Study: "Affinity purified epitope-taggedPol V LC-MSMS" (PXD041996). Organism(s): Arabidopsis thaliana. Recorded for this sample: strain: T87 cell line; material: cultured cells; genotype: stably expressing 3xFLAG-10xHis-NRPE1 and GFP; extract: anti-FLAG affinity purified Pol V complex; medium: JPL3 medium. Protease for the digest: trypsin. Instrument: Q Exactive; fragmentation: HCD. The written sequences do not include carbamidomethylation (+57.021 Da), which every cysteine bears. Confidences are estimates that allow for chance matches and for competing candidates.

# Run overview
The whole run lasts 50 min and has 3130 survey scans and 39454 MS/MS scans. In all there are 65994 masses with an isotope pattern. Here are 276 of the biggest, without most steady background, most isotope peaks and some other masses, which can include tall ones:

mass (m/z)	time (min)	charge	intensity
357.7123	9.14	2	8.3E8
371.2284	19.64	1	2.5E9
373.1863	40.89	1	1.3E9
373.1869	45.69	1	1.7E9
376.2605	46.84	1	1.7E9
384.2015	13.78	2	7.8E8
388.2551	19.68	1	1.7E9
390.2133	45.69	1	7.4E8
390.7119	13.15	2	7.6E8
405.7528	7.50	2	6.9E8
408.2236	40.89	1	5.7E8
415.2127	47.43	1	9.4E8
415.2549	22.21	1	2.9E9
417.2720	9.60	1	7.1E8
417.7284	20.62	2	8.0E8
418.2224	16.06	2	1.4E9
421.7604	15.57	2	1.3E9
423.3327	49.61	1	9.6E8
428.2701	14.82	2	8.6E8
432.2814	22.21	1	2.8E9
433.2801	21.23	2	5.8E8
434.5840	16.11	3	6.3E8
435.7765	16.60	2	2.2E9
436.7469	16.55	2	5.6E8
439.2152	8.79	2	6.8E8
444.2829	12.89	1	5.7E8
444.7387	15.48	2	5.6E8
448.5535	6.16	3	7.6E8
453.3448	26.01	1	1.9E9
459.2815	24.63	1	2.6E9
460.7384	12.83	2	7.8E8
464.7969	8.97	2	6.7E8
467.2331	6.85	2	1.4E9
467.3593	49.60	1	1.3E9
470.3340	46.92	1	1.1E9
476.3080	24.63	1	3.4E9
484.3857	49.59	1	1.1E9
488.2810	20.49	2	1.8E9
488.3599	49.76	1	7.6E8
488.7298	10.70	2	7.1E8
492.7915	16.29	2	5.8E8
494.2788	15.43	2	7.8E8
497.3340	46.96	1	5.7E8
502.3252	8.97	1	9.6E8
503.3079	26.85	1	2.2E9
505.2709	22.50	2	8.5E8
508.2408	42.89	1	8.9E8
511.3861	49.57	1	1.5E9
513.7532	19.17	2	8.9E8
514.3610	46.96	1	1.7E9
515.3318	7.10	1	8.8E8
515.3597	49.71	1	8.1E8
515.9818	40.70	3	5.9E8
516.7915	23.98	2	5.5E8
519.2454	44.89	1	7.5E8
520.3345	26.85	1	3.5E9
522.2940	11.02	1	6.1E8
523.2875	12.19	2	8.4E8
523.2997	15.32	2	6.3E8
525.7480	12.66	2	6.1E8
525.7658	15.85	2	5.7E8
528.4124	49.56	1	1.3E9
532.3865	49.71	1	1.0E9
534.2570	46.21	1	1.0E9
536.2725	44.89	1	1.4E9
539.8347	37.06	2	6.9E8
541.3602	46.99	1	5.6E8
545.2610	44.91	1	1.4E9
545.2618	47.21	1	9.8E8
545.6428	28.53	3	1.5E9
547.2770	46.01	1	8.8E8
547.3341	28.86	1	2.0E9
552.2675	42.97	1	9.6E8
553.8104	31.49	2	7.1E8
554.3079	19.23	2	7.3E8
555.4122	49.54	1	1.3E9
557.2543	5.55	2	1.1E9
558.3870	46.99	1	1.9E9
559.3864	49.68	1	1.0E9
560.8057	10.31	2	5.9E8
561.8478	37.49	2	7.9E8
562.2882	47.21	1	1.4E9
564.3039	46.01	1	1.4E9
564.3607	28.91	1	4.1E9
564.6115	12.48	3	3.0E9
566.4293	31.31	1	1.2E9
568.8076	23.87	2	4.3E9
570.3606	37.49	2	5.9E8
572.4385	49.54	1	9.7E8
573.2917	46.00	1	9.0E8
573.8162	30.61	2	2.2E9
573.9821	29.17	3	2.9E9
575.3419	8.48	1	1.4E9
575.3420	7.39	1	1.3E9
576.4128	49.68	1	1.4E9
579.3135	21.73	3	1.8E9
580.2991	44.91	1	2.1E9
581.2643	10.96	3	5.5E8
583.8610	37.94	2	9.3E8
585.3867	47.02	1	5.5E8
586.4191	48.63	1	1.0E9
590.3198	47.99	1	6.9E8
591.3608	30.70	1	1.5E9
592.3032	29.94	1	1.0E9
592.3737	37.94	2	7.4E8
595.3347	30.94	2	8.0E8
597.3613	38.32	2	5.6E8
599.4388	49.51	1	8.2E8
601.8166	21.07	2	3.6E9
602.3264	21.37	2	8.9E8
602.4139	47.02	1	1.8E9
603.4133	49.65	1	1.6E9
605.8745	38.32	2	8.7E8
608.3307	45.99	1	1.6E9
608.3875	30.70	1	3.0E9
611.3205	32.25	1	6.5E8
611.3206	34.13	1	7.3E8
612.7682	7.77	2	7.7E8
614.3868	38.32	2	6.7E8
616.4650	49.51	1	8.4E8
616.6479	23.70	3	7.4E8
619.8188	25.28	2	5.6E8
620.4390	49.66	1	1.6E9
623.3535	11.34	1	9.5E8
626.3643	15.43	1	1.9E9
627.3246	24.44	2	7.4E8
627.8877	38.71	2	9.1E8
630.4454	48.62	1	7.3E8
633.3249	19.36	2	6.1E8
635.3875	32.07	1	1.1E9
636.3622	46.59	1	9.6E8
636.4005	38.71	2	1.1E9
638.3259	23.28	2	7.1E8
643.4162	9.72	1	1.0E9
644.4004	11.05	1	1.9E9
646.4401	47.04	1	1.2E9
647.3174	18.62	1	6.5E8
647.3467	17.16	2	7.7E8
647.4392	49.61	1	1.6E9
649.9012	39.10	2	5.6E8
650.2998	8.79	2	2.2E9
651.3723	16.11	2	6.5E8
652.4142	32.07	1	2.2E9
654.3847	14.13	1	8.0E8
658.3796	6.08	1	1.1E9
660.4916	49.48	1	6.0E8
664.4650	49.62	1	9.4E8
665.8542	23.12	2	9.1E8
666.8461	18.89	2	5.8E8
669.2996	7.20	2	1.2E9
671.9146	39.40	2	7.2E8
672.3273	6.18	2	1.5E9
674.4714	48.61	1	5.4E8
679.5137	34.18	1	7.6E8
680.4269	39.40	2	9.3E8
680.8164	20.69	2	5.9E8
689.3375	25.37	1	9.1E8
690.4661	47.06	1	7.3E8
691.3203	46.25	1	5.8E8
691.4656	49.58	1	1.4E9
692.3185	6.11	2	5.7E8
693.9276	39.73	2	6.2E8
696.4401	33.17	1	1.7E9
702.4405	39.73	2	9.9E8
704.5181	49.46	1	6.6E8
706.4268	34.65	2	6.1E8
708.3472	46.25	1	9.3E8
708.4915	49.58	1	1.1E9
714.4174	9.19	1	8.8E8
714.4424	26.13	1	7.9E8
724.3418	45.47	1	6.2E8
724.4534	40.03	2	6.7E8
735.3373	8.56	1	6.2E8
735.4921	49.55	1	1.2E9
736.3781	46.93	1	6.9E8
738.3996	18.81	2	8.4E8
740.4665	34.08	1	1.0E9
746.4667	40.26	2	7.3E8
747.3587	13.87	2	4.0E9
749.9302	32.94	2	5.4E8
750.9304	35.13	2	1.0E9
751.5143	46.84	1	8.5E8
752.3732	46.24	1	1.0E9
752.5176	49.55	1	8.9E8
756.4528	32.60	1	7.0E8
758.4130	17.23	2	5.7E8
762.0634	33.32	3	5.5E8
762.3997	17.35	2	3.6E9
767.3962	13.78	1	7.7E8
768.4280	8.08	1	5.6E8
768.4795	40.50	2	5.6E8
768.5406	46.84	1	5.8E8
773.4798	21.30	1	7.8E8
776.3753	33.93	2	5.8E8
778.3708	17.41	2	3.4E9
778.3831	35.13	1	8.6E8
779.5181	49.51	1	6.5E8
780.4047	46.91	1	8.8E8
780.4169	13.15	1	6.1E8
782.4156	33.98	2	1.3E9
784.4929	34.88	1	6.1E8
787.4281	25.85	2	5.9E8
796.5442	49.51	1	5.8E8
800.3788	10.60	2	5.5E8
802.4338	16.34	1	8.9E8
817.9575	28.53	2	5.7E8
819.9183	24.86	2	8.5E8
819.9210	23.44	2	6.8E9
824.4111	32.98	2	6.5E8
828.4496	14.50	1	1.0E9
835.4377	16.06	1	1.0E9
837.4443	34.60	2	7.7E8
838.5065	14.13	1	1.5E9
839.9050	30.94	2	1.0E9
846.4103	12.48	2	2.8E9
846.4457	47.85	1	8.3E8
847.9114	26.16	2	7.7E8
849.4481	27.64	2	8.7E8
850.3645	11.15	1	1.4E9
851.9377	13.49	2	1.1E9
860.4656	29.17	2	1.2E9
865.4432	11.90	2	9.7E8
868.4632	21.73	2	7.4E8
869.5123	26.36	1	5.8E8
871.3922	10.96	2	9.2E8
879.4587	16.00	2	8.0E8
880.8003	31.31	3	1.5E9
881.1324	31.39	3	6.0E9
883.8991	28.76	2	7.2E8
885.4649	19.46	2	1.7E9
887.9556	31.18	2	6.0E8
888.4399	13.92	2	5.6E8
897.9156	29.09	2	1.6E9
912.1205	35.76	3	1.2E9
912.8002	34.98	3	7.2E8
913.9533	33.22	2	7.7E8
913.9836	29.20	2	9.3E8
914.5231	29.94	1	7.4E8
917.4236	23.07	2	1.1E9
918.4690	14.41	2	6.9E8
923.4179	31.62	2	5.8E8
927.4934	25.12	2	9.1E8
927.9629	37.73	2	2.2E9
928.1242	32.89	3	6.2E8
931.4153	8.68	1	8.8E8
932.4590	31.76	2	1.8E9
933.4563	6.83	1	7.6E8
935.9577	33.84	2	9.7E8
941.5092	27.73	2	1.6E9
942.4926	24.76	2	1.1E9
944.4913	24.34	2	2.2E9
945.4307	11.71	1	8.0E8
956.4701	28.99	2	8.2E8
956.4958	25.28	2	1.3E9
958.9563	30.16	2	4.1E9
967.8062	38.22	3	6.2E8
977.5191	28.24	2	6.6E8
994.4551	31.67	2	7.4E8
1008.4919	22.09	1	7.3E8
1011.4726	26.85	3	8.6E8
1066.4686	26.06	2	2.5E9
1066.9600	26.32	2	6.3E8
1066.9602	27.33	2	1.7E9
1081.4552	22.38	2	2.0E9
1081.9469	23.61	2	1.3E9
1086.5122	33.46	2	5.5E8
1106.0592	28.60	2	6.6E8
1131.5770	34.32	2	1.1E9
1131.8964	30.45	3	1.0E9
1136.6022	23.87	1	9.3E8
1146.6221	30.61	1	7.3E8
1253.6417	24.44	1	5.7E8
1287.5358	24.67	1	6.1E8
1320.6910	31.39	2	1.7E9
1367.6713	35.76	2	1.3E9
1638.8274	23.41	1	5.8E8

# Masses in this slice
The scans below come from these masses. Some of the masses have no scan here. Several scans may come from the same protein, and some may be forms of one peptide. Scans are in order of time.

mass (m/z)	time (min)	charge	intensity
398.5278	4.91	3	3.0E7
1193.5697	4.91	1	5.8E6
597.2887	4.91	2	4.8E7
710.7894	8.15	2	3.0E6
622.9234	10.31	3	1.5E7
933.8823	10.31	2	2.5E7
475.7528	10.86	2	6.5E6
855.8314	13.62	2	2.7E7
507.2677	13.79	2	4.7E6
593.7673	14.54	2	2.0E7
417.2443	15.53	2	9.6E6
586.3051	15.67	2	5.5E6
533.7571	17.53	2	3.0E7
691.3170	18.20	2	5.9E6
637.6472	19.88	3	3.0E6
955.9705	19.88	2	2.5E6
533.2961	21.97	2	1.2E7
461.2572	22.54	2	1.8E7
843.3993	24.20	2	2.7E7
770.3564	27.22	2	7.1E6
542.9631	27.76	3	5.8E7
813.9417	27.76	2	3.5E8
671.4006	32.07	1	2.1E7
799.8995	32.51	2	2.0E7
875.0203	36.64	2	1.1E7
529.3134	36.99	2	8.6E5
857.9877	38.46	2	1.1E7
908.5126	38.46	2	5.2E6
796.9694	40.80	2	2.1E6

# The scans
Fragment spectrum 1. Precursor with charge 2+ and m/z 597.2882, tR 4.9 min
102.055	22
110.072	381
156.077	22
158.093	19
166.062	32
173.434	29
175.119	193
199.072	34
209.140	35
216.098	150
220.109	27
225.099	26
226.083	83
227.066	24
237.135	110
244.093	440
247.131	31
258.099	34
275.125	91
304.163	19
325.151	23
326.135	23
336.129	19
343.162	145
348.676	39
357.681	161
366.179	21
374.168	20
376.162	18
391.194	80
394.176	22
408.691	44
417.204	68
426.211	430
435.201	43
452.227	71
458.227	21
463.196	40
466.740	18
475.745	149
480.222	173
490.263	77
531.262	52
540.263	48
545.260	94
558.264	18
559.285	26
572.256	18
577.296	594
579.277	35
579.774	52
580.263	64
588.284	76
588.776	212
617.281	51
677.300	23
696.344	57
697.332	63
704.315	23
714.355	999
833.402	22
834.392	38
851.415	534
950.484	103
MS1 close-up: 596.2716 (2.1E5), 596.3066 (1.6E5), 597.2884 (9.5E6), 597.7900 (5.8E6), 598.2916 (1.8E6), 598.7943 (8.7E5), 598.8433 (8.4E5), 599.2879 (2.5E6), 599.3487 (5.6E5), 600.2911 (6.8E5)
Possible peptides:
* NEVHHSVSER [confident, 99%]
Assignments: E immonium = 102.055; H immonium = 110.072; y1-NH3 = 158.093; y1 = 175.119; int VH-CO = 209.140; a2 = 216.098; int HS = 225.099; b2-H2O = 226.083; b2-NH3 = 227.066; int VH = 237.135; b2 = 244.093; int HH-CO = 247.131; int HH = 275.125; y2 = 304.163; b3-H2O = 325.151; b3-NH3 = 326.135; b3 = 343.162; y6-H2O 2+ = 348.676; y6 2+ = 357.681; int EVH = 366.179; y3-NH3 = 374.168; y3 = 391.194; y7-H2O 2+ = 417.204; y7 2+ = 426.211; a4 = 452.227; b4-NH3 = 463.196; y8-H2O 2+ = 466.740; y8 2+ = 475.745; b4 = 480.222; y4 = 490.263; y9-H2O 2+ = 531.262; y9 2+ = 540.263; y5-H2O = 559.285; y5 = 577.296; parent-H2O 2+ = 588.284; parent-NH3 2+ = 588.776; b5 = 617.281; y6-H2O = 696.344; y6-NH3 = 697.332; b6 = 704.315; y6 = 714.355; y7-H2O = 833.402; y7-NH3 = 834.392; y7 = 851.415; y8 = 950.484

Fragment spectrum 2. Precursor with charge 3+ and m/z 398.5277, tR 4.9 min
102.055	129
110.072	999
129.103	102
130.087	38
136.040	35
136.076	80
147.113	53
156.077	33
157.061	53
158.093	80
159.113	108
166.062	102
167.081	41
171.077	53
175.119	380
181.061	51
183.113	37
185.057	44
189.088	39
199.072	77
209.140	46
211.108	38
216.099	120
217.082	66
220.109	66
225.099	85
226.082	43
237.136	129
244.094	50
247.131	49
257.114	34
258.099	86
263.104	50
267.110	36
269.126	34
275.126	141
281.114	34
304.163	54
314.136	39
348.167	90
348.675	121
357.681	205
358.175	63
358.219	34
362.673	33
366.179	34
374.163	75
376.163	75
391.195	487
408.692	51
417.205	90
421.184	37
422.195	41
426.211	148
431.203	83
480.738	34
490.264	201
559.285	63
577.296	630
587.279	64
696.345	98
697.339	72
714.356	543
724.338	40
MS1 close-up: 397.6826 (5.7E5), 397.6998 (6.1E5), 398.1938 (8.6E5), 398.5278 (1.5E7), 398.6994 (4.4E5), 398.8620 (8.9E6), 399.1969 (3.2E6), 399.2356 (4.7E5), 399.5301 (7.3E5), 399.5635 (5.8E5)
Same neutral mass as scan 1, in a different charge state and at about the same time. Recurring here: scan 1's y1, y2, y3, y4, y5, y6, y6 2+ and y7 2+.
Possible peptides:
* NEVHHSVSER [confident, 99%]
Assignments: E immonium = 102.055; H immonium = 110.072; y1-NH3 = 158.093; y1 = 175.119; int SE-CO = 189.088; int SE-H2O = 199.072; int VH-CO = 209.140; a2 = 216.099; int SE = 217.082; int HS = 225.099; b2-H2O = 226.082; int VH = 237.136; b2 = 244.094; int HH-CO = 247.131; int HH = 275.126; y2 = 304.163; int EVH-H2O = 348.167; y6-H2O 2+ = 348.675; y6 2+ = 357.681; int EVH = 366.179; y3 = 391.195; y7-H2O 2+ = 417.205; y7 2+ = 426.211; y4 = 490.264; y5-H2O = 559.285; y5 = 577.296; y6-H2O = 696.345; y6 = 714.356

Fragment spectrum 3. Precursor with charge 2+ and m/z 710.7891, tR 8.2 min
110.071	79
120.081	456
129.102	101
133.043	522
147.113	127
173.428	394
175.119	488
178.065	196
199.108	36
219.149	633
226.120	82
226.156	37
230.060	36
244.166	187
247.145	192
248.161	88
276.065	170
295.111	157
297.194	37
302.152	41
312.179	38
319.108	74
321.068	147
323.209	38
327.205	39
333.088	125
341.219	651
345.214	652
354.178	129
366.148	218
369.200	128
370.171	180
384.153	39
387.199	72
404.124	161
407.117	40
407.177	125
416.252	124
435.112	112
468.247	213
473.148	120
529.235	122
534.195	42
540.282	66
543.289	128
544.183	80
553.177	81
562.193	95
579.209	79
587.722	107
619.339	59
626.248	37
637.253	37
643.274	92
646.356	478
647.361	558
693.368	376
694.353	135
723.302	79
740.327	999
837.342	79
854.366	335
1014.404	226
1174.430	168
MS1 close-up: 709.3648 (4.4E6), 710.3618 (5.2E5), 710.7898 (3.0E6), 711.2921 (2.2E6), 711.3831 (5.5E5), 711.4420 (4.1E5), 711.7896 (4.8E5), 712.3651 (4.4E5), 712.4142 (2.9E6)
Possible peptides:
* FVCCNPNCGHR [confident, 99%]
Assignments: H immonium = 110.071; F immonium = 120.081; C(cam) immonium = 133.043; y1 = 175.119; a2 = 219.149; b2 = 247.145; y2 = 312.179; y3 = 369.200; b3 = 407.177; int CCN = 435.112; y4 = 529.235; y9-NH3 2+ = 579.209; y9 2+ = 587.722; y5-NH3 = 626.248; y10 2+ = 637.253; y5 = 643.274; y6-NH3 = 723.302; y6 = 740.327; y7-NH3 = 837.342; y7 = 854.366; y8 = 1014.404; y9 = 1174.430

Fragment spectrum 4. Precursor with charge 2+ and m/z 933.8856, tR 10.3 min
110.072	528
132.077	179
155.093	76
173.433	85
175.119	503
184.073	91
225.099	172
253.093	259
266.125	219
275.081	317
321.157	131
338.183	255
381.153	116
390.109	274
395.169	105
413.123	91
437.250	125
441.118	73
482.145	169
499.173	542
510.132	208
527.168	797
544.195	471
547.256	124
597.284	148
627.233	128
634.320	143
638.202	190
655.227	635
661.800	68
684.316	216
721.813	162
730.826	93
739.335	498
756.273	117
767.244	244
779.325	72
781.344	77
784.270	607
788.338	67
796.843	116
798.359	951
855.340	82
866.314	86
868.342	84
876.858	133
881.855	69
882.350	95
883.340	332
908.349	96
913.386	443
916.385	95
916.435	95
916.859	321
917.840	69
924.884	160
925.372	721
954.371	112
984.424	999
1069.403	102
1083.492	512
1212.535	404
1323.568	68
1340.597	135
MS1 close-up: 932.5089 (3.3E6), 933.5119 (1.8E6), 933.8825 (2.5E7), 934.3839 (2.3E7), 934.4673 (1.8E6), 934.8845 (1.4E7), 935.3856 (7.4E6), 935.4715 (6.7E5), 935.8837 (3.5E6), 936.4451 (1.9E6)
Possible peptides:
* NCDHQEVADNSCVYR [confident, 99%]
Assignments: H immonium = 110.072; y1 = 175.119; int DH-CO = 225.099; int DH = 253.093; int HQ = 266.125; b2 = 275.081; y2-NH3 = 321.157; y2 = 338.183; int DHQ = 381.153; b3 = 390.109; int HQE = 395.169; int CDH = 413.123; y3 = 437.250; a4 = 499.173; b4 = 527.168; y4 = 597.284; b11-NH3 2+ = 627.233; b5-NH3 = 638.202; b5 = 655.227; y11-H2O 2+ = 661.800; y5 = 684.316; y12 2+ = 739.335; a6 = 756.273; b6-NH3 = 767.244; b6 = 784.270; y13-NH3 2+ = 788.338; y13 2+ = 796.843; y6 = 798.359; a7 = 855.340; b7-NH3 = 866.314; y14-NH3 2+ = 868.342; y14 2+ = 876.858; b7 = 883.340; y7 = 913.386; parent-H2O 2+ = 924.884; parent-NH3 2+ = 925.372; b8 = 954.371; y8 = 984.424; b9 = 1069.403; y9 = 1083.492; y10 = 1212.535; y11-NH3 = 1323.568; y11 = 1340.597

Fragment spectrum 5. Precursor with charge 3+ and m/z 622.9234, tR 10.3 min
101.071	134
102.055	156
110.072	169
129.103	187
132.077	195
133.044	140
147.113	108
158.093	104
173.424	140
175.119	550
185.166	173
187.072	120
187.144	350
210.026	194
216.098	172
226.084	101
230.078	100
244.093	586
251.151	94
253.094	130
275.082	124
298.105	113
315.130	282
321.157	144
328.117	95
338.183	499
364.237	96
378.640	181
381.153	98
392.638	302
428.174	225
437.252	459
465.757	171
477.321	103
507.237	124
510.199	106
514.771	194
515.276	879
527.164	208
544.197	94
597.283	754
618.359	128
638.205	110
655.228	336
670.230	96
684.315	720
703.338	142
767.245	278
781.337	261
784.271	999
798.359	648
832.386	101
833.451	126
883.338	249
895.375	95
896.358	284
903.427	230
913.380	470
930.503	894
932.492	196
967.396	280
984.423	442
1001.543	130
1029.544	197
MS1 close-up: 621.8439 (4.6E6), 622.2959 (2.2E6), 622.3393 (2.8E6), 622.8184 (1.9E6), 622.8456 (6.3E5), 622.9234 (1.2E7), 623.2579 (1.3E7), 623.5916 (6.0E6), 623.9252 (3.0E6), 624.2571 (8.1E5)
The same neutral mass as scan 4, in a different charge state and at about the same time. Shared peaks include that scan's y1, y2, y3, y4, y5, y6, y7 and y8.
Possible peptides:
* NCDHQEVADNSCVYR [confident, 99%]
Assignments: Q immonium = 101.071; E immonium = 102.055; H immonium = 110.072; C(cam) immonium = 133.044; y1-NH3 = 158.093; y1 = 175.119; int AD = 187.072; int DN = 230.078; int DH = 253.094; b2 = 275.082; y2-NH3 = 321.157; b5 2+ = 328.117; y2 = 338.183; int DHQ = 381.153; b6 2+ = 392.638; y3 = 437.252; int DHQE = 510.199; b4 = 527.164; y4 = 597.283; b5-NH3 = 638.205; b5 = 655.228; y5 = 684.315; b6-NH3 = 767.245; y6-NH3 = 781.337; b6 = 784.271; y6 = 798.359; b7 = 883.338; y7-H2O = 895.375; y7-NH3 = 896.358; y7 = 913.380; y8-NH3 = 967.396; y8 = 984.423

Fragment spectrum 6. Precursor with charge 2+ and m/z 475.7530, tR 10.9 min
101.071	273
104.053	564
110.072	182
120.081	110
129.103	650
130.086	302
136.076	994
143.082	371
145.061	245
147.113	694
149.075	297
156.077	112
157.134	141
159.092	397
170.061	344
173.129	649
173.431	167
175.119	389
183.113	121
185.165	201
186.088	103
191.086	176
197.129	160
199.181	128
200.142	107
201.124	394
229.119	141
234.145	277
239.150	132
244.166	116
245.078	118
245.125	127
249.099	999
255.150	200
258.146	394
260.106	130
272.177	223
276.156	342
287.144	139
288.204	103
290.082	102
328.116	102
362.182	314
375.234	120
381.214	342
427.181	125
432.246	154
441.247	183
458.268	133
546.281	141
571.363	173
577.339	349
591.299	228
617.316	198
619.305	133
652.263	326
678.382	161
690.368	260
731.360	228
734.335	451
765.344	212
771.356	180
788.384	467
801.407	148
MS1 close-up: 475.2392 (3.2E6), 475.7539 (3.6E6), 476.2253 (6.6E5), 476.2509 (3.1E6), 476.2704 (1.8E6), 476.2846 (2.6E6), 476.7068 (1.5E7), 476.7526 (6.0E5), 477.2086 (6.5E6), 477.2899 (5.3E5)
Possible peptides:
* SGQTPVFSK [confident, 99%]
Assignments: Q immonium = 101.071; F immonium = 120.081; y1-H2O = 129.103; y1-NH3 = 130.086; b2 = 145.061; y1 = 147.113; y2 = 234.145; a3 = 245.125; y3 = 381.214; y5 = 577.339; y6 = 678.382

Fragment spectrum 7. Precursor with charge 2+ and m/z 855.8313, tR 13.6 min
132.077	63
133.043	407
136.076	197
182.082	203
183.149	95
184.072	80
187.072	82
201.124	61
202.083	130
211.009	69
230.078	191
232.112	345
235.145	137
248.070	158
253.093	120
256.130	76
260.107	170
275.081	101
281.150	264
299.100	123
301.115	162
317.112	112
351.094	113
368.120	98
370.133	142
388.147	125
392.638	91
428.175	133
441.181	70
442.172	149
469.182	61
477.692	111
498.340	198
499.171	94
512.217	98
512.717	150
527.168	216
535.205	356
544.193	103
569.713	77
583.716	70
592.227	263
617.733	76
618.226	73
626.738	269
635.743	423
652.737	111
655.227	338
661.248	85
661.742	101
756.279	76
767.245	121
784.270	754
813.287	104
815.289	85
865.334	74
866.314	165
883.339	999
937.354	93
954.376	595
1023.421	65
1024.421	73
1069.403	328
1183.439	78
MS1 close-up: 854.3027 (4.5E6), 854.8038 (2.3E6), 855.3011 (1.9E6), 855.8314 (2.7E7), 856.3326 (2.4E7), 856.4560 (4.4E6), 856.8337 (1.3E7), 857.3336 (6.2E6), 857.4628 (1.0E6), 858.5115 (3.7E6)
Against scan 5, the neutral mass is about 156.10 Da lighter. Recurring here: that scan's b2, b4, b5, b6 and b7. Shifted by that mass: scan 5's y2 to 182.082 (y1 here), y3 to 281.150 (y2 here), y4 to 441.181 (y3 here).
Possible peptides:
* NCDHQEVADNSCVY [confident, 99%]
Assignments: C(cam) immonium = 133.043; Y immonium = 136.076; y1 = 182.082; int NS-H2O = 184.072; int AD = 187.072; int NS = 202.083; int DN = 230.078; int CV-CO = 232.112; int SC = 248.070; int DH = 253.093; int CV = 260.107; b2 = 275.081; y2 = 281.150; int DNS-H2O = 299.100; int ADN = 301.115; int DNS = 317.112; int ADNS = 388.147; y3 = 441.181; b7 2+ = 442.172; b8-NH3 2+ = 469.182; b8 2+ = 477.692; a4 = 499.171; b4 = 527.168; b9 2+ = 535.205; b10-NH3 2+ = 583.716; b10 2+ = 592.227; b11-H2O 2+ = 626.738; b11 2+ = 635.743; b5 = 655.227; a6 = 756.279; b6-NH3 = 767.245; b6 = 784.270; b7-H2O = 865.334; b7-NH3 = 866.314; b7 = 883.339; b8-NH3 = 937.354; b8 = 954.376; b9 = 1069.403; b10 = 1183.439

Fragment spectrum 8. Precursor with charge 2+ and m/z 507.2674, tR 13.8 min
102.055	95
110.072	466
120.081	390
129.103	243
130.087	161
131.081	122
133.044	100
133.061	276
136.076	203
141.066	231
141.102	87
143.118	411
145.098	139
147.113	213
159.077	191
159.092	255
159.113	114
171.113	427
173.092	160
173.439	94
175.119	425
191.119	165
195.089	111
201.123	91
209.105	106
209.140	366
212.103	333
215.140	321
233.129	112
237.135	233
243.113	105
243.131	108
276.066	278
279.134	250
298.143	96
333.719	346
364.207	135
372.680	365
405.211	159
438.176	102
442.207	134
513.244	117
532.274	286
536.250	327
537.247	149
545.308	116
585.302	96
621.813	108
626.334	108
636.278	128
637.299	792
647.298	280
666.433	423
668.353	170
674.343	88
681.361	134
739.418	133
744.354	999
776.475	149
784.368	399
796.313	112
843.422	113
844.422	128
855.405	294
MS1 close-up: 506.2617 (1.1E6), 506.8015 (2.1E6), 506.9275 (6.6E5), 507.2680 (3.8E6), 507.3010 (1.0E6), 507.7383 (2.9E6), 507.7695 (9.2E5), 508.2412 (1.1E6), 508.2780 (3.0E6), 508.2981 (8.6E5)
Possible peptides:
* AVVPDEVER [confident, 99%]
Assignments: E immonium = 102.055; a2 = 143.118; b2 = 171.113; y1 = 175.119; y6 2+ = 372.680; y4 = 532.274; y5 = 647.298; y6 = 744.354; y7 = 843.422

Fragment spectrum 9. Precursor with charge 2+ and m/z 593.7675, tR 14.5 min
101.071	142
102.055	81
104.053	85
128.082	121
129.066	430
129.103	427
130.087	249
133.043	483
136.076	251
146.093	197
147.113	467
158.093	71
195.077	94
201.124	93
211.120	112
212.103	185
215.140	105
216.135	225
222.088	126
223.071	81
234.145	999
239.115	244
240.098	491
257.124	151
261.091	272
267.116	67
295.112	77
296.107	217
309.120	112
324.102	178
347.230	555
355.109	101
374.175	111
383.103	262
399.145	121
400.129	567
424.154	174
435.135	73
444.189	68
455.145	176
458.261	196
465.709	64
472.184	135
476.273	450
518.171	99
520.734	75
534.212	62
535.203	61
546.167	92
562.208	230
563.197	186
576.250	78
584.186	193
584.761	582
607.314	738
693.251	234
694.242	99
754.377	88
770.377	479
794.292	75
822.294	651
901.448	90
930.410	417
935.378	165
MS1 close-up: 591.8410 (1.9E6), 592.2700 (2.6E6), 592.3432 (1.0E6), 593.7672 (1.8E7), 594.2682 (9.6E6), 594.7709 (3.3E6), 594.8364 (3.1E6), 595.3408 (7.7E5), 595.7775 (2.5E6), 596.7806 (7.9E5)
Possible peptides:
* QQCYMELSK [confident, 99%]
Assignments: a1 = 101.071; E immonium = 102.055; M immonium = 104.053; y1-H2O = 129.103; y1-NH3 = 130.087; C(cam) immonium = 133.043; Y immonium = 136.076; y1 = 147.113; int LS = 201.124; y2-H2O = 216.135; y2 = 234.145; b2-H2O = 239.115; b2-NH3 = 240.098; b2 = 257.124; int ME = 261.091; int YM-CO = 267.116; int YM = 295.112; int CY-CO = 296.107; int CY = 324.102; y3 = 347.230; int MEL = 374.175; b3-H2O = 399.145; b3-NH3 = 400.129; int YME = 424.154; int CYM = 455.145; y4-H2O = 458.261; y7 2+ = 465.709; y4 = 476.273; y8-H2O 2+ = 520.734; b4-H2O = 562.208; b4-NH3 = 563.197; int CYME = 584.186; parent-H2O 2+ = 584.761; y5 = 607.314; b5-H2O = 693.251; y6 = 770.377; b6-H2O = 822.294; y7 = 930.410; b7-H2O = 935.378

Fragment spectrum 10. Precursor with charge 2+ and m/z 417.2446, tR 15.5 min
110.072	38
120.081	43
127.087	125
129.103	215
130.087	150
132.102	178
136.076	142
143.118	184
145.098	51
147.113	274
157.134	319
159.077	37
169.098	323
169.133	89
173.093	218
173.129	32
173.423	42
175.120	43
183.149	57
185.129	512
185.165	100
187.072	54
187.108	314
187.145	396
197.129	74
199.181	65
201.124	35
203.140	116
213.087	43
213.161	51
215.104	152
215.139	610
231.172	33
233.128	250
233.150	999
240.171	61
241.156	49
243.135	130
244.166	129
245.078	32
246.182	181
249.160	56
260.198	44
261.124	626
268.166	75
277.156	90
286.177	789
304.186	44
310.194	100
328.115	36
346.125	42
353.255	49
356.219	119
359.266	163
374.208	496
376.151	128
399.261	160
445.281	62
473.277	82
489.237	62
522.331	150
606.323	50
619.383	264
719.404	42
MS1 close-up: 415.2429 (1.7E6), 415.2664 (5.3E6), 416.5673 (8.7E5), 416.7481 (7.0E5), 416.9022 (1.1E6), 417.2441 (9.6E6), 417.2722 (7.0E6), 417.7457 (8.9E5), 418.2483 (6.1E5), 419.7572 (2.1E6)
Possible peptides:
* VDPYLVK [fairly confident, 85%]
Assignments: y1-H2O = 129.103; y1-NH3 = 130.087; Y immonium = 136.076; y1 = 147.113; a2 = 187.108; b2 = 215.104; y2 = 246.182; y5 2+ = 310.194; y3 = 359.266; y4 = 522.331; y5 = 619.383

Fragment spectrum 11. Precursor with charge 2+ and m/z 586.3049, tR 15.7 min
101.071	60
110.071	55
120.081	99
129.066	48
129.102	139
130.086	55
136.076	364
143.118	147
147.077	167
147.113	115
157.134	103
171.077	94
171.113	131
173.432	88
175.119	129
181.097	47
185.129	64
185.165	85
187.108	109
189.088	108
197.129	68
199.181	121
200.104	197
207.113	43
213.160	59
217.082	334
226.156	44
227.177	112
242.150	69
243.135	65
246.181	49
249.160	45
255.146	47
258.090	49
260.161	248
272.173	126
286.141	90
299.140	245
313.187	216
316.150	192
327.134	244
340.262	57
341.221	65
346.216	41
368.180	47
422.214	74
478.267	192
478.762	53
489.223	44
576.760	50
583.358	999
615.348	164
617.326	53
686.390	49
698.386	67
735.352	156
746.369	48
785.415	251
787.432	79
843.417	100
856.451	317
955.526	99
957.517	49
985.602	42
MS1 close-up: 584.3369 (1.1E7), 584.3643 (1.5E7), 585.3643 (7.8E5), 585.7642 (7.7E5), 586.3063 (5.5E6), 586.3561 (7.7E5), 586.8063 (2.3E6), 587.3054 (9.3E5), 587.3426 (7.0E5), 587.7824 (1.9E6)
Possible peptides:
* TDVASDPTLPR [confident, 99%]
Assignments: y1 = 175.119; a2 = 189.088; b2 = 217.082; y2-NH3 = 255.146; y2 = 272.173; int DVA = 286.141; b3 = 316.150; y9 2+ = 478.267; y5 = 583.358; y6 = 698.386; y7 = 785.415; y8 = 856.451; y9 = 955.526

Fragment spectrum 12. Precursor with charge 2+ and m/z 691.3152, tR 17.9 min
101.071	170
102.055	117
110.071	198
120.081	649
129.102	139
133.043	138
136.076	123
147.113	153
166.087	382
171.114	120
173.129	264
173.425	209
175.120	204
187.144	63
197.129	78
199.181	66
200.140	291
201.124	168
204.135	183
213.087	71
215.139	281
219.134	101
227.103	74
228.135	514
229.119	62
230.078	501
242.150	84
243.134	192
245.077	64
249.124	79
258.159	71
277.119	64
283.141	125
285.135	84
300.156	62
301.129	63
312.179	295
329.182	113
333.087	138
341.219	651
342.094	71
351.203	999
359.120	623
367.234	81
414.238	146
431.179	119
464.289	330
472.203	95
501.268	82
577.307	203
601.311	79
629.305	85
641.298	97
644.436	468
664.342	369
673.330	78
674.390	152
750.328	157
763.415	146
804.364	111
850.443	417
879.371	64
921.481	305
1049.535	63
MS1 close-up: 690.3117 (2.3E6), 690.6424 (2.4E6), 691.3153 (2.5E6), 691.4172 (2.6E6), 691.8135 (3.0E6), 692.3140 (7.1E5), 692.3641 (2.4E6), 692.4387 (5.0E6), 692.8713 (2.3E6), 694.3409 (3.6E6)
Possible peptides:
* DGCQASVSPFTGR [confident, 99%]
Assignments: Q immonium = 101.071; F immonium = 120.081; C(cam) immonium = 133.043; y1 = 175.120; b3 = 333.087; y5 = 577.307; y6 = 664.342; y7 = 763.415; y8 = 850.443; y9 = 921.481; y10 = 1049.535

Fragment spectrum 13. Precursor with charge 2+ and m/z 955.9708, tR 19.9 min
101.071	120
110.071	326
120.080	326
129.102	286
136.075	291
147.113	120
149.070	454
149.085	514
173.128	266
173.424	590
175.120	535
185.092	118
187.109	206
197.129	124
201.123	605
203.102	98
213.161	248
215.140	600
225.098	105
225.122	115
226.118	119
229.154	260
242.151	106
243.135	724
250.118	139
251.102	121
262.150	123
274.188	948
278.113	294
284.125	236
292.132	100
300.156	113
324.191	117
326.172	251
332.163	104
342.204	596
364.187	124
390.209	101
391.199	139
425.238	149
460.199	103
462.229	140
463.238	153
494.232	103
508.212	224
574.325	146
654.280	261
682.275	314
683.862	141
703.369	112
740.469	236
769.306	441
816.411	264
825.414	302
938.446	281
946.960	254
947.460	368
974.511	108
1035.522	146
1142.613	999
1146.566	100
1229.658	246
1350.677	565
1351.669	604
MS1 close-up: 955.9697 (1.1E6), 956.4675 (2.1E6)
Possible peptides:
* SSSPADHSPATAVEAITNR [confident, 99%]
Assignments: H immonium = 110.071; y1 = 175.120; int PAD = 284.125; int AVE = 300.156; y3 = 390.209; b10-H2O 2+ = 460.199; int PADHS = 508.212; y5 = 574.325; a7 = 654.280; b7 = 682.275; y13 2+ = 683.862; y6 = 703.369; b8 = 769.306; y16-H2O 2+ = 816.411; y16 2+ = 825.414; parent-H2O 2+ = 946.960; parent-NH3 2+ = 947.460; y9 = 974.511; y11 = 1142.613; y12 = 1229.658

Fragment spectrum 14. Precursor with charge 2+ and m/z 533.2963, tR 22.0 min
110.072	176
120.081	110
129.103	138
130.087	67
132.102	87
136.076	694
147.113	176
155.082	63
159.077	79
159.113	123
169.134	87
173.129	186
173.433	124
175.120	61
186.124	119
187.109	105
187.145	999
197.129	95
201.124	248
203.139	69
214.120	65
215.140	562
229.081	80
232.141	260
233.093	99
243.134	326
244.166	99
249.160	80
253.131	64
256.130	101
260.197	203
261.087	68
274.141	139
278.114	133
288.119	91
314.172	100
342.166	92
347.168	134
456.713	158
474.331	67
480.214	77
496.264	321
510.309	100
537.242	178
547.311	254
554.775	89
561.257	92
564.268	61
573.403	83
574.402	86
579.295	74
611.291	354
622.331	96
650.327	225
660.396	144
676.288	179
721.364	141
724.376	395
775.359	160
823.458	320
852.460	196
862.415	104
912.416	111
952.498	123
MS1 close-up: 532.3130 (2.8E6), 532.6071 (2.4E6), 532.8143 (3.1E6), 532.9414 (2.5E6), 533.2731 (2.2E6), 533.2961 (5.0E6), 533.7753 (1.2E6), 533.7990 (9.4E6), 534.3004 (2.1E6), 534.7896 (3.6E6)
Possible peptides:
* IEYISAELK [confident, 99%]
Assignments: y1-H2O = 129.103; y1-NH3 = 130.087; Y immonium = 136.076; y1 = 147.113; a2 = 215.140; b2 = 243.134; y2 = 260.197; int SAE = 288.119; int AEL = 314.172; y5 = 547.311; y6 = 660.396; y7 = 823.458; y8 = 952.498

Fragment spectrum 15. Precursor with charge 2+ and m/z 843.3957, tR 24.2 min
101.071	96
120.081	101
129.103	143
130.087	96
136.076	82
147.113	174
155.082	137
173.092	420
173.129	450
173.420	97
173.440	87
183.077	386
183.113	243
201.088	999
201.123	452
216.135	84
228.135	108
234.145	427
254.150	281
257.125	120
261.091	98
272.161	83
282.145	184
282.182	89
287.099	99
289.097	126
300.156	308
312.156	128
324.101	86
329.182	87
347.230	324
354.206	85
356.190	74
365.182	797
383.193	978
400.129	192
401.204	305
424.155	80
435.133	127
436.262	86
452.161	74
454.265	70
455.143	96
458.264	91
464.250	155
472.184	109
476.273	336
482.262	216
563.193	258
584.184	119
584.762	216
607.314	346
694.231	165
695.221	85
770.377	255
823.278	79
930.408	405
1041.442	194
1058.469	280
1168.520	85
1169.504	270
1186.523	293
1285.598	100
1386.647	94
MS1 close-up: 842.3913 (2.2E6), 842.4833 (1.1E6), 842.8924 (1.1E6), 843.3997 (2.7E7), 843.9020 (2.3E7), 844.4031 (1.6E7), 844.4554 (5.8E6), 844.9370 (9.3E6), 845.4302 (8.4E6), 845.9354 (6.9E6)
Against scan 9, the neutral mass is about 499.26 Da heavier. The peaks in common include scan 9's y1, y2, y3, y4, y5, y6 and y7.
Possible peptides:
* EAVTVQQCYMELSK [fairly confident, 90%]
Assignments: Q immonium = 101.071; y1-H2O = 129.103; y1-NH3 = 130.087; Y immonium = 136.076; y1 = 147.113; a2 = 173.092; int VT-CO = 173.129; b2-H2O = 183.077; int VT-H2O = 183.113; b2 = 201.088; int VT = 201.123; y2-H2O = 216.135; int VQ = 228.135; y2 = 234.145; int QQ = 257.125; int ME = 261.091; a3 = 272.161; b3-H2O = 282.145; int QC = 289.097; b3 = 300.156; int CY = 324.101; int TVQ = 329.182; y3 = 347.230; b4-H2O = 383.193; b4 = 401.204; int YME = 424.155; int QCY = 452.161; int CYM = 455.143; y4-H2O = 458.264; y4 = 476.273; b5-H2O = 482.262; int CYME = 584.184; y9-H2O 2+ = 584.762; y5 = 607.314; y6 = 770.377; y7 = 930.408; y8-NH3 = 1041.442; y8 = 1058.469; y9-H2O = 1168.520; y9-NH3 = 1169.504; y9 = 1186.523; y10 = 1285.598; y11 = 1386.647

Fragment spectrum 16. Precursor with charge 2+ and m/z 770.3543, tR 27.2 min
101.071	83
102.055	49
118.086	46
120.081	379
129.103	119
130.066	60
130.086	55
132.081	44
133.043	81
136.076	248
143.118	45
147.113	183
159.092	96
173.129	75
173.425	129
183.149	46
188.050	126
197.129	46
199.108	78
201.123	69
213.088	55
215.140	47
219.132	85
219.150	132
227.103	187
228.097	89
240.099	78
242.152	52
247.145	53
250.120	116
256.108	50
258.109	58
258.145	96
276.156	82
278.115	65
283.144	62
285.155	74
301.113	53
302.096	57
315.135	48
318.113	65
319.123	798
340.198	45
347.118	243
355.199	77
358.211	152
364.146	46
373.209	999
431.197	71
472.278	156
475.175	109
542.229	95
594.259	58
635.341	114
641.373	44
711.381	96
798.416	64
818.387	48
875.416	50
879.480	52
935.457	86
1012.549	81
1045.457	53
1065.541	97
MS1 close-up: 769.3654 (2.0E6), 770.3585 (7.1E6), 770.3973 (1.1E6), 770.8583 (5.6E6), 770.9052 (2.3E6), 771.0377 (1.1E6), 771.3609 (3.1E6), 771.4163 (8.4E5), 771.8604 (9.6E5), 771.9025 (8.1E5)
Possible peptides:
* CWQGEMIYVPEK [confident, 99%]
Assignments: Q immonium = 101.071; E immonium = 102.055; y1-H2O = 129.103; y1-NH3 = 130.086; a1 = 133.043; Y immonium = 136.076; y1 = 147.113; W immonium = 159.092; int VP = 197.129; int PE-CO = 199.108; int PE = 227.103; y2-H2O = 258.145; y2 = 276.156; int GEM = 318.113; a2 = 319.123; b2 = 347.118; y3-H2O = 355.199; y3 = 373.209; int GEMI = 431.197; y4 = 472.278; b3 = 475.175; y5 = 635.341

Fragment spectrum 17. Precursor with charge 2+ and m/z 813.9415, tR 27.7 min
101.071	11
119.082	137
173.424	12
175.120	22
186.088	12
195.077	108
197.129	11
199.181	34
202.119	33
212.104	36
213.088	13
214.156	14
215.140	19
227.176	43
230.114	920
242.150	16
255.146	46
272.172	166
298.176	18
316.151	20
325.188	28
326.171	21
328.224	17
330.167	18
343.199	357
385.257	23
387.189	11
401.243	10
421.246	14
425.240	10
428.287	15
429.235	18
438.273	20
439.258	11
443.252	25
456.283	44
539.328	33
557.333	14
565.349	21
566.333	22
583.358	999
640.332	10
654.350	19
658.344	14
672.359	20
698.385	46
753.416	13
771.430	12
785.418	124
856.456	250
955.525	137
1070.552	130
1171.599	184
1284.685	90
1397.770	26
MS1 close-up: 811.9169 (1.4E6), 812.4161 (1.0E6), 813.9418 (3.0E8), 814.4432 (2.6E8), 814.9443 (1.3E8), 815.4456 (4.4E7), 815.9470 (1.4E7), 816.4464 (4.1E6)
Compared with scan 11, this peptide measures about 455.27 Da heavier. Recurring here: scan 11's y1, y2, y5, y6, y7, y8 and y9. Shifted by that mass: scan 11's b2 to 672.359 (b6 here), b3 to 771.430 (b7 here).
Possible peptides:
* TQILTDVASDPTLPR [confident, 99%]
Assignments: Q immonium = 101.071; y1 = 175.120; int LT-H2O = 197.129; int IL-CO = 199.181; a2 = 202.119; b2-H2O = 212.104; b2-NH3 = 213.088; int QI-CO = 214.156; int LT = 215.140; int IL = 227.176; b2 = 230.114; int QI = 242.150; y2-NH3 = 255.146; y2 = 272.172; int TDV = 316.151; b3-H2O = 325.188; b3-NH3 = 326.171; int ILT = 328.224; int LTD = 330.167; b3 = 343.199; y3 = 385.257; int TDVA = 387.189; a4 = 428.287; int LTDV = 429.235; b4-H2O = 438.273; b4-NH3 = 439.258; int ILTD = 443.252; b4 = 456.283; b5 = 557.333; y5-H2O = 565.349; y5-NH3 = 566.333; y5 = 583.358; b6-H2O = 654.350; b6 = 672.359; y6 = 698.385; b7-H2O = 753.416; b7 = 771.430; y7 = 785.418; y8 = 856.456; y9 = 955.525; y10 = 1070.552; y11 = 1171.599; y12 = 1284.685; y13 = 1397.770

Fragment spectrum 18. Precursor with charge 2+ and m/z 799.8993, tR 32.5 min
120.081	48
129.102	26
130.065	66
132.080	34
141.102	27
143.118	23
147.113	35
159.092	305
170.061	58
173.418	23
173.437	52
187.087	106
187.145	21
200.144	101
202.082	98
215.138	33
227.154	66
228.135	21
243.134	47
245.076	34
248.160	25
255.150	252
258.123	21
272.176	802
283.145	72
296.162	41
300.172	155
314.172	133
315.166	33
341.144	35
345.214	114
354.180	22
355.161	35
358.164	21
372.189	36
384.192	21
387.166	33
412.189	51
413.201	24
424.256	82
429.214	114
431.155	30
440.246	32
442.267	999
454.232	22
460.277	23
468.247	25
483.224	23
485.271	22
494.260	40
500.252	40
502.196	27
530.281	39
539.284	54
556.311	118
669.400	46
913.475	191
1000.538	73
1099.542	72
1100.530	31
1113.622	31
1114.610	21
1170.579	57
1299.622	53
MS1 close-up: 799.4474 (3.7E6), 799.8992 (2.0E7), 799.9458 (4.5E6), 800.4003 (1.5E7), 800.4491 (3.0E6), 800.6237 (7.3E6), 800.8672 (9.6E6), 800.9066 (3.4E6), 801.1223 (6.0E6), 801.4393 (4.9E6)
Possible peptides:
* WIEAWDELNPPTK [confident, 99%]
Assignments: y1-H2O = 129.102; y1 = 147.113; W immonium = 159.092; int IE-CO = 215.138; int LN = 228.135; int IE = 243.134; int DE = 245.076; y2 = 248.160; int AW = 258.123; a2 = 272.176; int PPT = 296.162; b2 = 300.172; int IEA = 314.172; y3 = 345.214; int DEL = 358.164; int EAW = 387.166; y4-H2O = 424.256; b3 = 429.214; int WDE = 431.155; y4 = 442.267; int ELNP = 454.232; b4 = 500.252; int EAWD = 502.196; y5-NH3 = 539.284; y5 = 556.311; y6 = 669.400; y9 = 1099.542; y10 = 1170.579; y11 = 1299.622

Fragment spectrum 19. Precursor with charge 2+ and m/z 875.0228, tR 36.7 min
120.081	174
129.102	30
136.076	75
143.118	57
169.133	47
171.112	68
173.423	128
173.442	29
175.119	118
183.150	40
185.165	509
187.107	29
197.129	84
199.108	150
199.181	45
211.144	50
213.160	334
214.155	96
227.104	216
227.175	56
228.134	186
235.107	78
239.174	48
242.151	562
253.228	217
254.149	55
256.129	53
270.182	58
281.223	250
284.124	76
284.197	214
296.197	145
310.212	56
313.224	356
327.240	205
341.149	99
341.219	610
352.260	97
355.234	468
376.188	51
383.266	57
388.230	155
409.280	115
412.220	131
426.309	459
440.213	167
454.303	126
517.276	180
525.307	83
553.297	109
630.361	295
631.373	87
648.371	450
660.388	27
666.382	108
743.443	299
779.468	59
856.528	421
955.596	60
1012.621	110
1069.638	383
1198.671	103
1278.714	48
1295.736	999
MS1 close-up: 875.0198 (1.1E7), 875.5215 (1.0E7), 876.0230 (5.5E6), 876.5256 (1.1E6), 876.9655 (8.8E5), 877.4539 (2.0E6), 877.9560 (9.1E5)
Possible peptides:
* LVAGLPEGGVLLLENVR [confident, 99%]
Assignments: int VA-CO = 143.118; int VA = 171.112; y1 = 175.119; int LP-CO = 183.150; a2 = 185.165; int PE-CO = 199.108; int LL-CO = 199.181; int LP = 211.144; b2 = 213.160; int PE = 227.104; int LL = 227.175; int VAG = 228.134; int AGL = 242.151; int GVL = 270.182; int PEG = 284.124; b3 = 284.197; a4 = 313.224; int PEGG = 341.149; b4 = 341.219; int GVLL = 383.266; y3 = 388.230; a5 = 426.309; int PEGGV = 440.213; b5 = 454.303; y4 = 517.276; int PEGGVL = 553.297; y5 = 630.361; y12 2+ = 648.371; y6 = 743.443; y7 = 856.528; y8 = 955.596; y9 = 1012.621; y10 = 1069.638; y11 = 1198.671; y12-NH3 = 1278.714; y12 = 1295.736

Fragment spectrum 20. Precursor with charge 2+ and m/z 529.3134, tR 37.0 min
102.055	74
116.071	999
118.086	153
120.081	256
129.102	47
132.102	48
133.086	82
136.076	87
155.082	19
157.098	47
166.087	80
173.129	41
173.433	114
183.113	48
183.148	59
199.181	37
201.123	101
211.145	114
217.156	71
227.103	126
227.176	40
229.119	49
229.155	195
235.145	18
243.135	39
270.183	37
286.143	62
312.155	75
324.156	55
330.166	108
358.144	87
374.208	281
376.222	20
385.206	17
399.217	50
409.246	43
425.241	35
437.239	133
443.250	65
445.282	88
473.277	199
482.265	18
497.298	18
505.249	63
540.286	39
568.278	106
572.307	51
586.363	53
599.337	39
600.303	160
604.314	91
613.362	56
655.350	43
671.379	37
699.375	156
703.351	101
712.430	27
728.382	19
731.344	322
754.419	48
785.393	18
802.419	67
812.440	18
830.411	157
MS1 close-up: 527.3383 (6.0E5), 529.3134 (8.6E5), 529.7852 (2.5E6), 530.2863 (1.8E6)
Possible peptides:
* LSELLGVEVV [fairly confident, 90%]
Assignments: E immonium = 102.055; y1 = 118.086; a2 = 173.129; b2-H2O = 183.113; b2 = 201.123; y2 = 217.156; b3-H2O = 312.155; b3 = 330.166; b4-H2O = 425.241; b4 = 443.250; b6 = 613.362; b7 = 712.430

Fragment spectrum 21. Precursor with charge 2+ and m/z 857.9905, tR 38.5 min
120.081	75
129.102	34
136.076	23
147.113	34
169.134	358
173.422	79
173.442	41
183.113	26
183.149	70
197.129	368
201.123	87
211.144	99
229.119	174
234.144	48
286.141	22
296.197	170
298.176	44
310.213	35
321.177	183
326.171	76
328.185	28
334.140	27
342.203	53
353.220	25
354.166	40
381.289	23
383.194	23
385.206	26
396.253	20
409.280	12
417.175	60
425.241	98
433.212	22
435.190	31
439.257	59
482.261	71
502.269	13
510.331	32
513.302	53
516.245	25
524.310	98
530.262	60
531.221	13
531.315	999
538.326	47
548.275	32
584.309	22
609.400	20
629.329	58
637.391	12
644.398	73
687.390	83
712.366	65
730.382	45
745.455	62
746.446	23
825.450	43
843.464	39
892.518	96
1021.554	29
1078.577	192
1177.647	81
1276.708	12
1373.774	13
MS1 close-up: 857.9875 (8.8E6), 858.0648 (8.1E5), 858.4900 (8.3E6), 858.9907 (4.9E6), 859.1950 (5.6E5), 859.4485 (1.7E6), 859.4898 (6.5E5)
Possible peptides:
* IDLPVVGEFTIPISSK [confident, 99%]
Assignments: F immonium = 120.081; y1-H2O = 129.102; y1 = 147.113; int PV-CO = 169.134; int LP-CO = 183.149; int PV = 197.129; a2 = 201.123; int LP = 211.144; b2 = 229.119; y2 = 234.144; int VGE = 286.141; int PVV = 296.197; int PIS = 298.176; int LPV = 310.213; y3 = 321.177; int DLP = 326.171; int GEF = 334.140; b3 = 342.203; int PVVG = 353.220; int VVGE = 385.206; int LPVV = 409.280; int DLPV = 425.241; int VGEF = 433.212; int GEFT = 435.190; b4 = 439.257; int PVVGE = 482.261; y9-H2O 2+ = 502.269; a5 = 510.331; y5-H2O = 513.302; y5 = 531.315; b5 = 538.326; a6 = 609.400; int PVVGEF = 629.329; b6 = 637.391; y6 = 644.398; y13 2+ = 687.390; y7 = 745.455; y8 = 892.518; y9 = 1021.554; y10 = 1078.577; y11 = 1177.647; y12 = 1276.708; y13 = 1373.774

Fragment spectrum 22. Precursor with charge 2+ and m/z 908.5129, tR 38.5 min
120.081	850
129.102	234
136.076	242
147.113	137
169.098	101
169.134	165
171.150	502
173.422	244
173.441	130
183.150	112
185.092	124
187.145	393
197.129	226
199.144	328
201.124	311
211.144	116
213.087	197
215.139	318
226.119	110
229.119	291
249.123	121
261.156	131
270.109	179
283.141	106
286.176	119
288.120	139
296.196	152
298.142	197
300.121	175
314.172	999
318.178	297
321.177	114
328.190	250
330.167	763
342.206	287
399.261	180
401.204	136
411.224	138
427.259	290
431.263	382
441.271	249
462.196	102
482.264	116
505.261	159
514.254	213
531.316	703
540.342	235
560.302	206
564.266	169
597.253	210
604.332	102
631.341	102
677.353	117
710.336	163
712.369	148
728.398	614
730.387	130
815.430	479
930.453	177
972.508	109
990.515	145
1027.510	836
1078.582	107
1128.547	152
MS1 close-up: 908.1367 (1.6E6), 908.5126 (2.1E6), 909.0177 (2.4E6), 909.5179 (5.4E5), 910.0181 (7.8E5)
Against scan 21, this peptide measures about 101.04 Da heavier. The two peak together, so the shorter may have broken off the longer in the ion source. The peaks in common include that scan's y1, y3, y5 and y10. Moved by the same mass: that scan's b2 to 330.167 (b3 here).
Possible peptides:
* TIDLPVVGEFTIPISSK [tentative, 55%]
Assignments: F immonium = 120.081; y1-H2O = 129.102; y1 = 147.113; a2 = 187.145; b2-H2O = 197.129; b2 = 215.139; int PVV = 296.196; y3 = 321.177; b3 = 330.167; int IDL = 342.206; int PVVGE = 482.264; y5 = 531.316; y10 = 1078.582

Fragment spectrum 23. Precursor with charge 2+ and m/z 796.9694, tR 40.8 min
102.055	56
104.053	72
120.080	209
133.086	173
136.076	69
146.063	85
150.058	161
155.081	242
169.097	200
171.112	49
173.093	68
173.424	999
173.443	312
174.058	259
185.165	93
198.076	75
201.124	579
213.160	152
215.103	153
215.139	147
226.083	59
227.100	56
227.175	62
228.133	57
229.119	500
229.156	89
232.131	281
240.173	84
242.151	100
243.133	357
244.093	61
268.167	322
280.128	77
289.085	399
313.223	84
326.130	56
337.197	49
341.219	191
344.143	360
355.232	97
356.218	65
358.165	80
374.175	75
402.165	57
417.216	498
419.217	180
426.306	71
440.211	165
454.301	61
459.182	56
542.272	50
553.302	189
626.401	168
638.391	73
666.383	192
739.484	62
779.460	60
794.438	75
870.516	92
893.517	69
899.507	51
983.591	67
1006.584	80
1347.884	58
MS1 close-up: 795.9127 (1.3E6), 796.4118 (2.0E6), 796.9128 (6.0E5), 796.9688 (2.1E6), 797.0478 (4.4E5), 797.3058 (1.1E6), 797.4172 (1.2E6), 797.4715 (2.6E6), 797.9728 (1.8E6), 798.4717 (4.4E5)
Relative to scan 19, this peptide measures about 156.11 Da lighter. The peaks in common include scan 19's b2, b4 and b5. Moved by the same mass: that scan's y3 to 232.131 (y2 here).
Possible peptides:
* LVAGLPEGGVLLLENV [fairly confident, 90%]
Assignments: E immonium = 102.055; a2 = 185.165; b2 = 213.160; y2-NH3 = 215.103; y2 = 232.131; a4 = 313.223; b4 = 341.219; y3-NH3 = 344.143; a5 = 426.306; b5 = 454.301; b9 = 794.438; b10 = 893.517; b11 = 1006.584

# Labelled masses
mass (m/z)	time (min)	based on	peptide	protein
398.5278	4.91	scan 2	NEVHHSVSER	NRPB9A
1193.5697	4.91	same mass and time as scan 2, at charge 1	NEVHHSVSER	NRPB9A
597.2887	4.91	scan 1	NEVHHSVSER	NRPB9A
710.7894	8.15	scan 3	FVCCNPNCGHR	NRPB9A
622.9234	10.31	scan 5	NCDHQEVADNSCVYR	NRPB9A
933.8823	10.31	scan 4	NCDHQEVADNSCVYR	NRPB9A
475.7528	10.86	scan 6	SGQTPVFSK	RPL11A (or a close relative)
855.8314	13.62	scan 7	NCDHQEVADNSCVY	NRPB9A
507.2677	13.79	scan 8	AVVPDEVER	CNX1
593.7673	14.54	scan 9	QQCYMELSK	RGP1
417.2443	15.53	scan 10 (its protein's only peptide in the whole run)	VDPYLVK	RRP4 (rests on one peptide)
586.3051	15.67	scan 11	TDVASDPTLPR	NRPB9A
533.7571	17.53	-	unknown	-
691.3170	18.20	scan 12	DGCQASVSPFTGR	hypothetical protein (A0A7G2EWY5)
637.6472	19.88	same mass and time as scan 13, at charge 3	SSSPADHSPATAVEAITNR	hypothetical protein (A0A7G2EZJ7)
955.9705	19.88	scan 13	SSSPADHSPATAVEAITNR	hypothetical protein (A0A7G2EZJ7)
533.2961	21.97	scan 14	IEYISAELK	PFD6
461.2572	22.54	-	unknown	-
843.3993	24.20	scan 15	EAVTVQQCYMELSK	RGP1
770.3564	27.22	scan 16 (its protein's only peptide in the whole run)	CWQGEMIYVPEK	Uncharacterized protein At2g41950/T6D20.6 (Q84WX6) (rests on one peptide)
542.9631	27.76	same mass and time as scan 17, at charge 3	TQILTDVASDPTLPR	NRPB9A
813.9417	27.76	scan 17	TQILTDVASDPTLPR	NRPB9A
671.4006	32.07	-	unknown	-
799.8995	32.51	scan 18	WIEAWDELNPPTK	RGP1
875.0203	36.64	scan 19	LVAGLPEGGVLLLENVR	PGK3
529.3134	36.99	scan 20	LSELLGVEVV	PGK3
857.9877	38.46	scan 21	IDLPVVGEFTIPISSK	LEA14
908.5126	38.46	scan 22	TIDLPVVGEFTIPISSK (uncertain)	LEA14, if the peptide is right
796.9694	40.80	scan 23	LVAGLPEGGVLLLENV	PGK3

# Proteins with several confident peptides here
- Scans 1, 2, 3, 4, 5, 7, 11 and 17: 6 peptides of DNA-directed RNA polymerases II, IV and V subunit 9A (NRPB9A, Q6NLH0). These scans cover residues 31-70 and 101-111 of its 114 residues.
- Scans 9, 15 and 18: 3 peptides of UDP-arabinopyranose mutase 1 (RGP1, Q9SRT9). These scans cover residues 308-321 and 344-356 of its 357 residues.
- Scans 19, 20 and 23: 3 peptides of Phosphoglycerate kinase 3, cytosolic (PGK3, Q9SAJ4). These scans cover residues 84-93 and 106-122 of its 401 residues.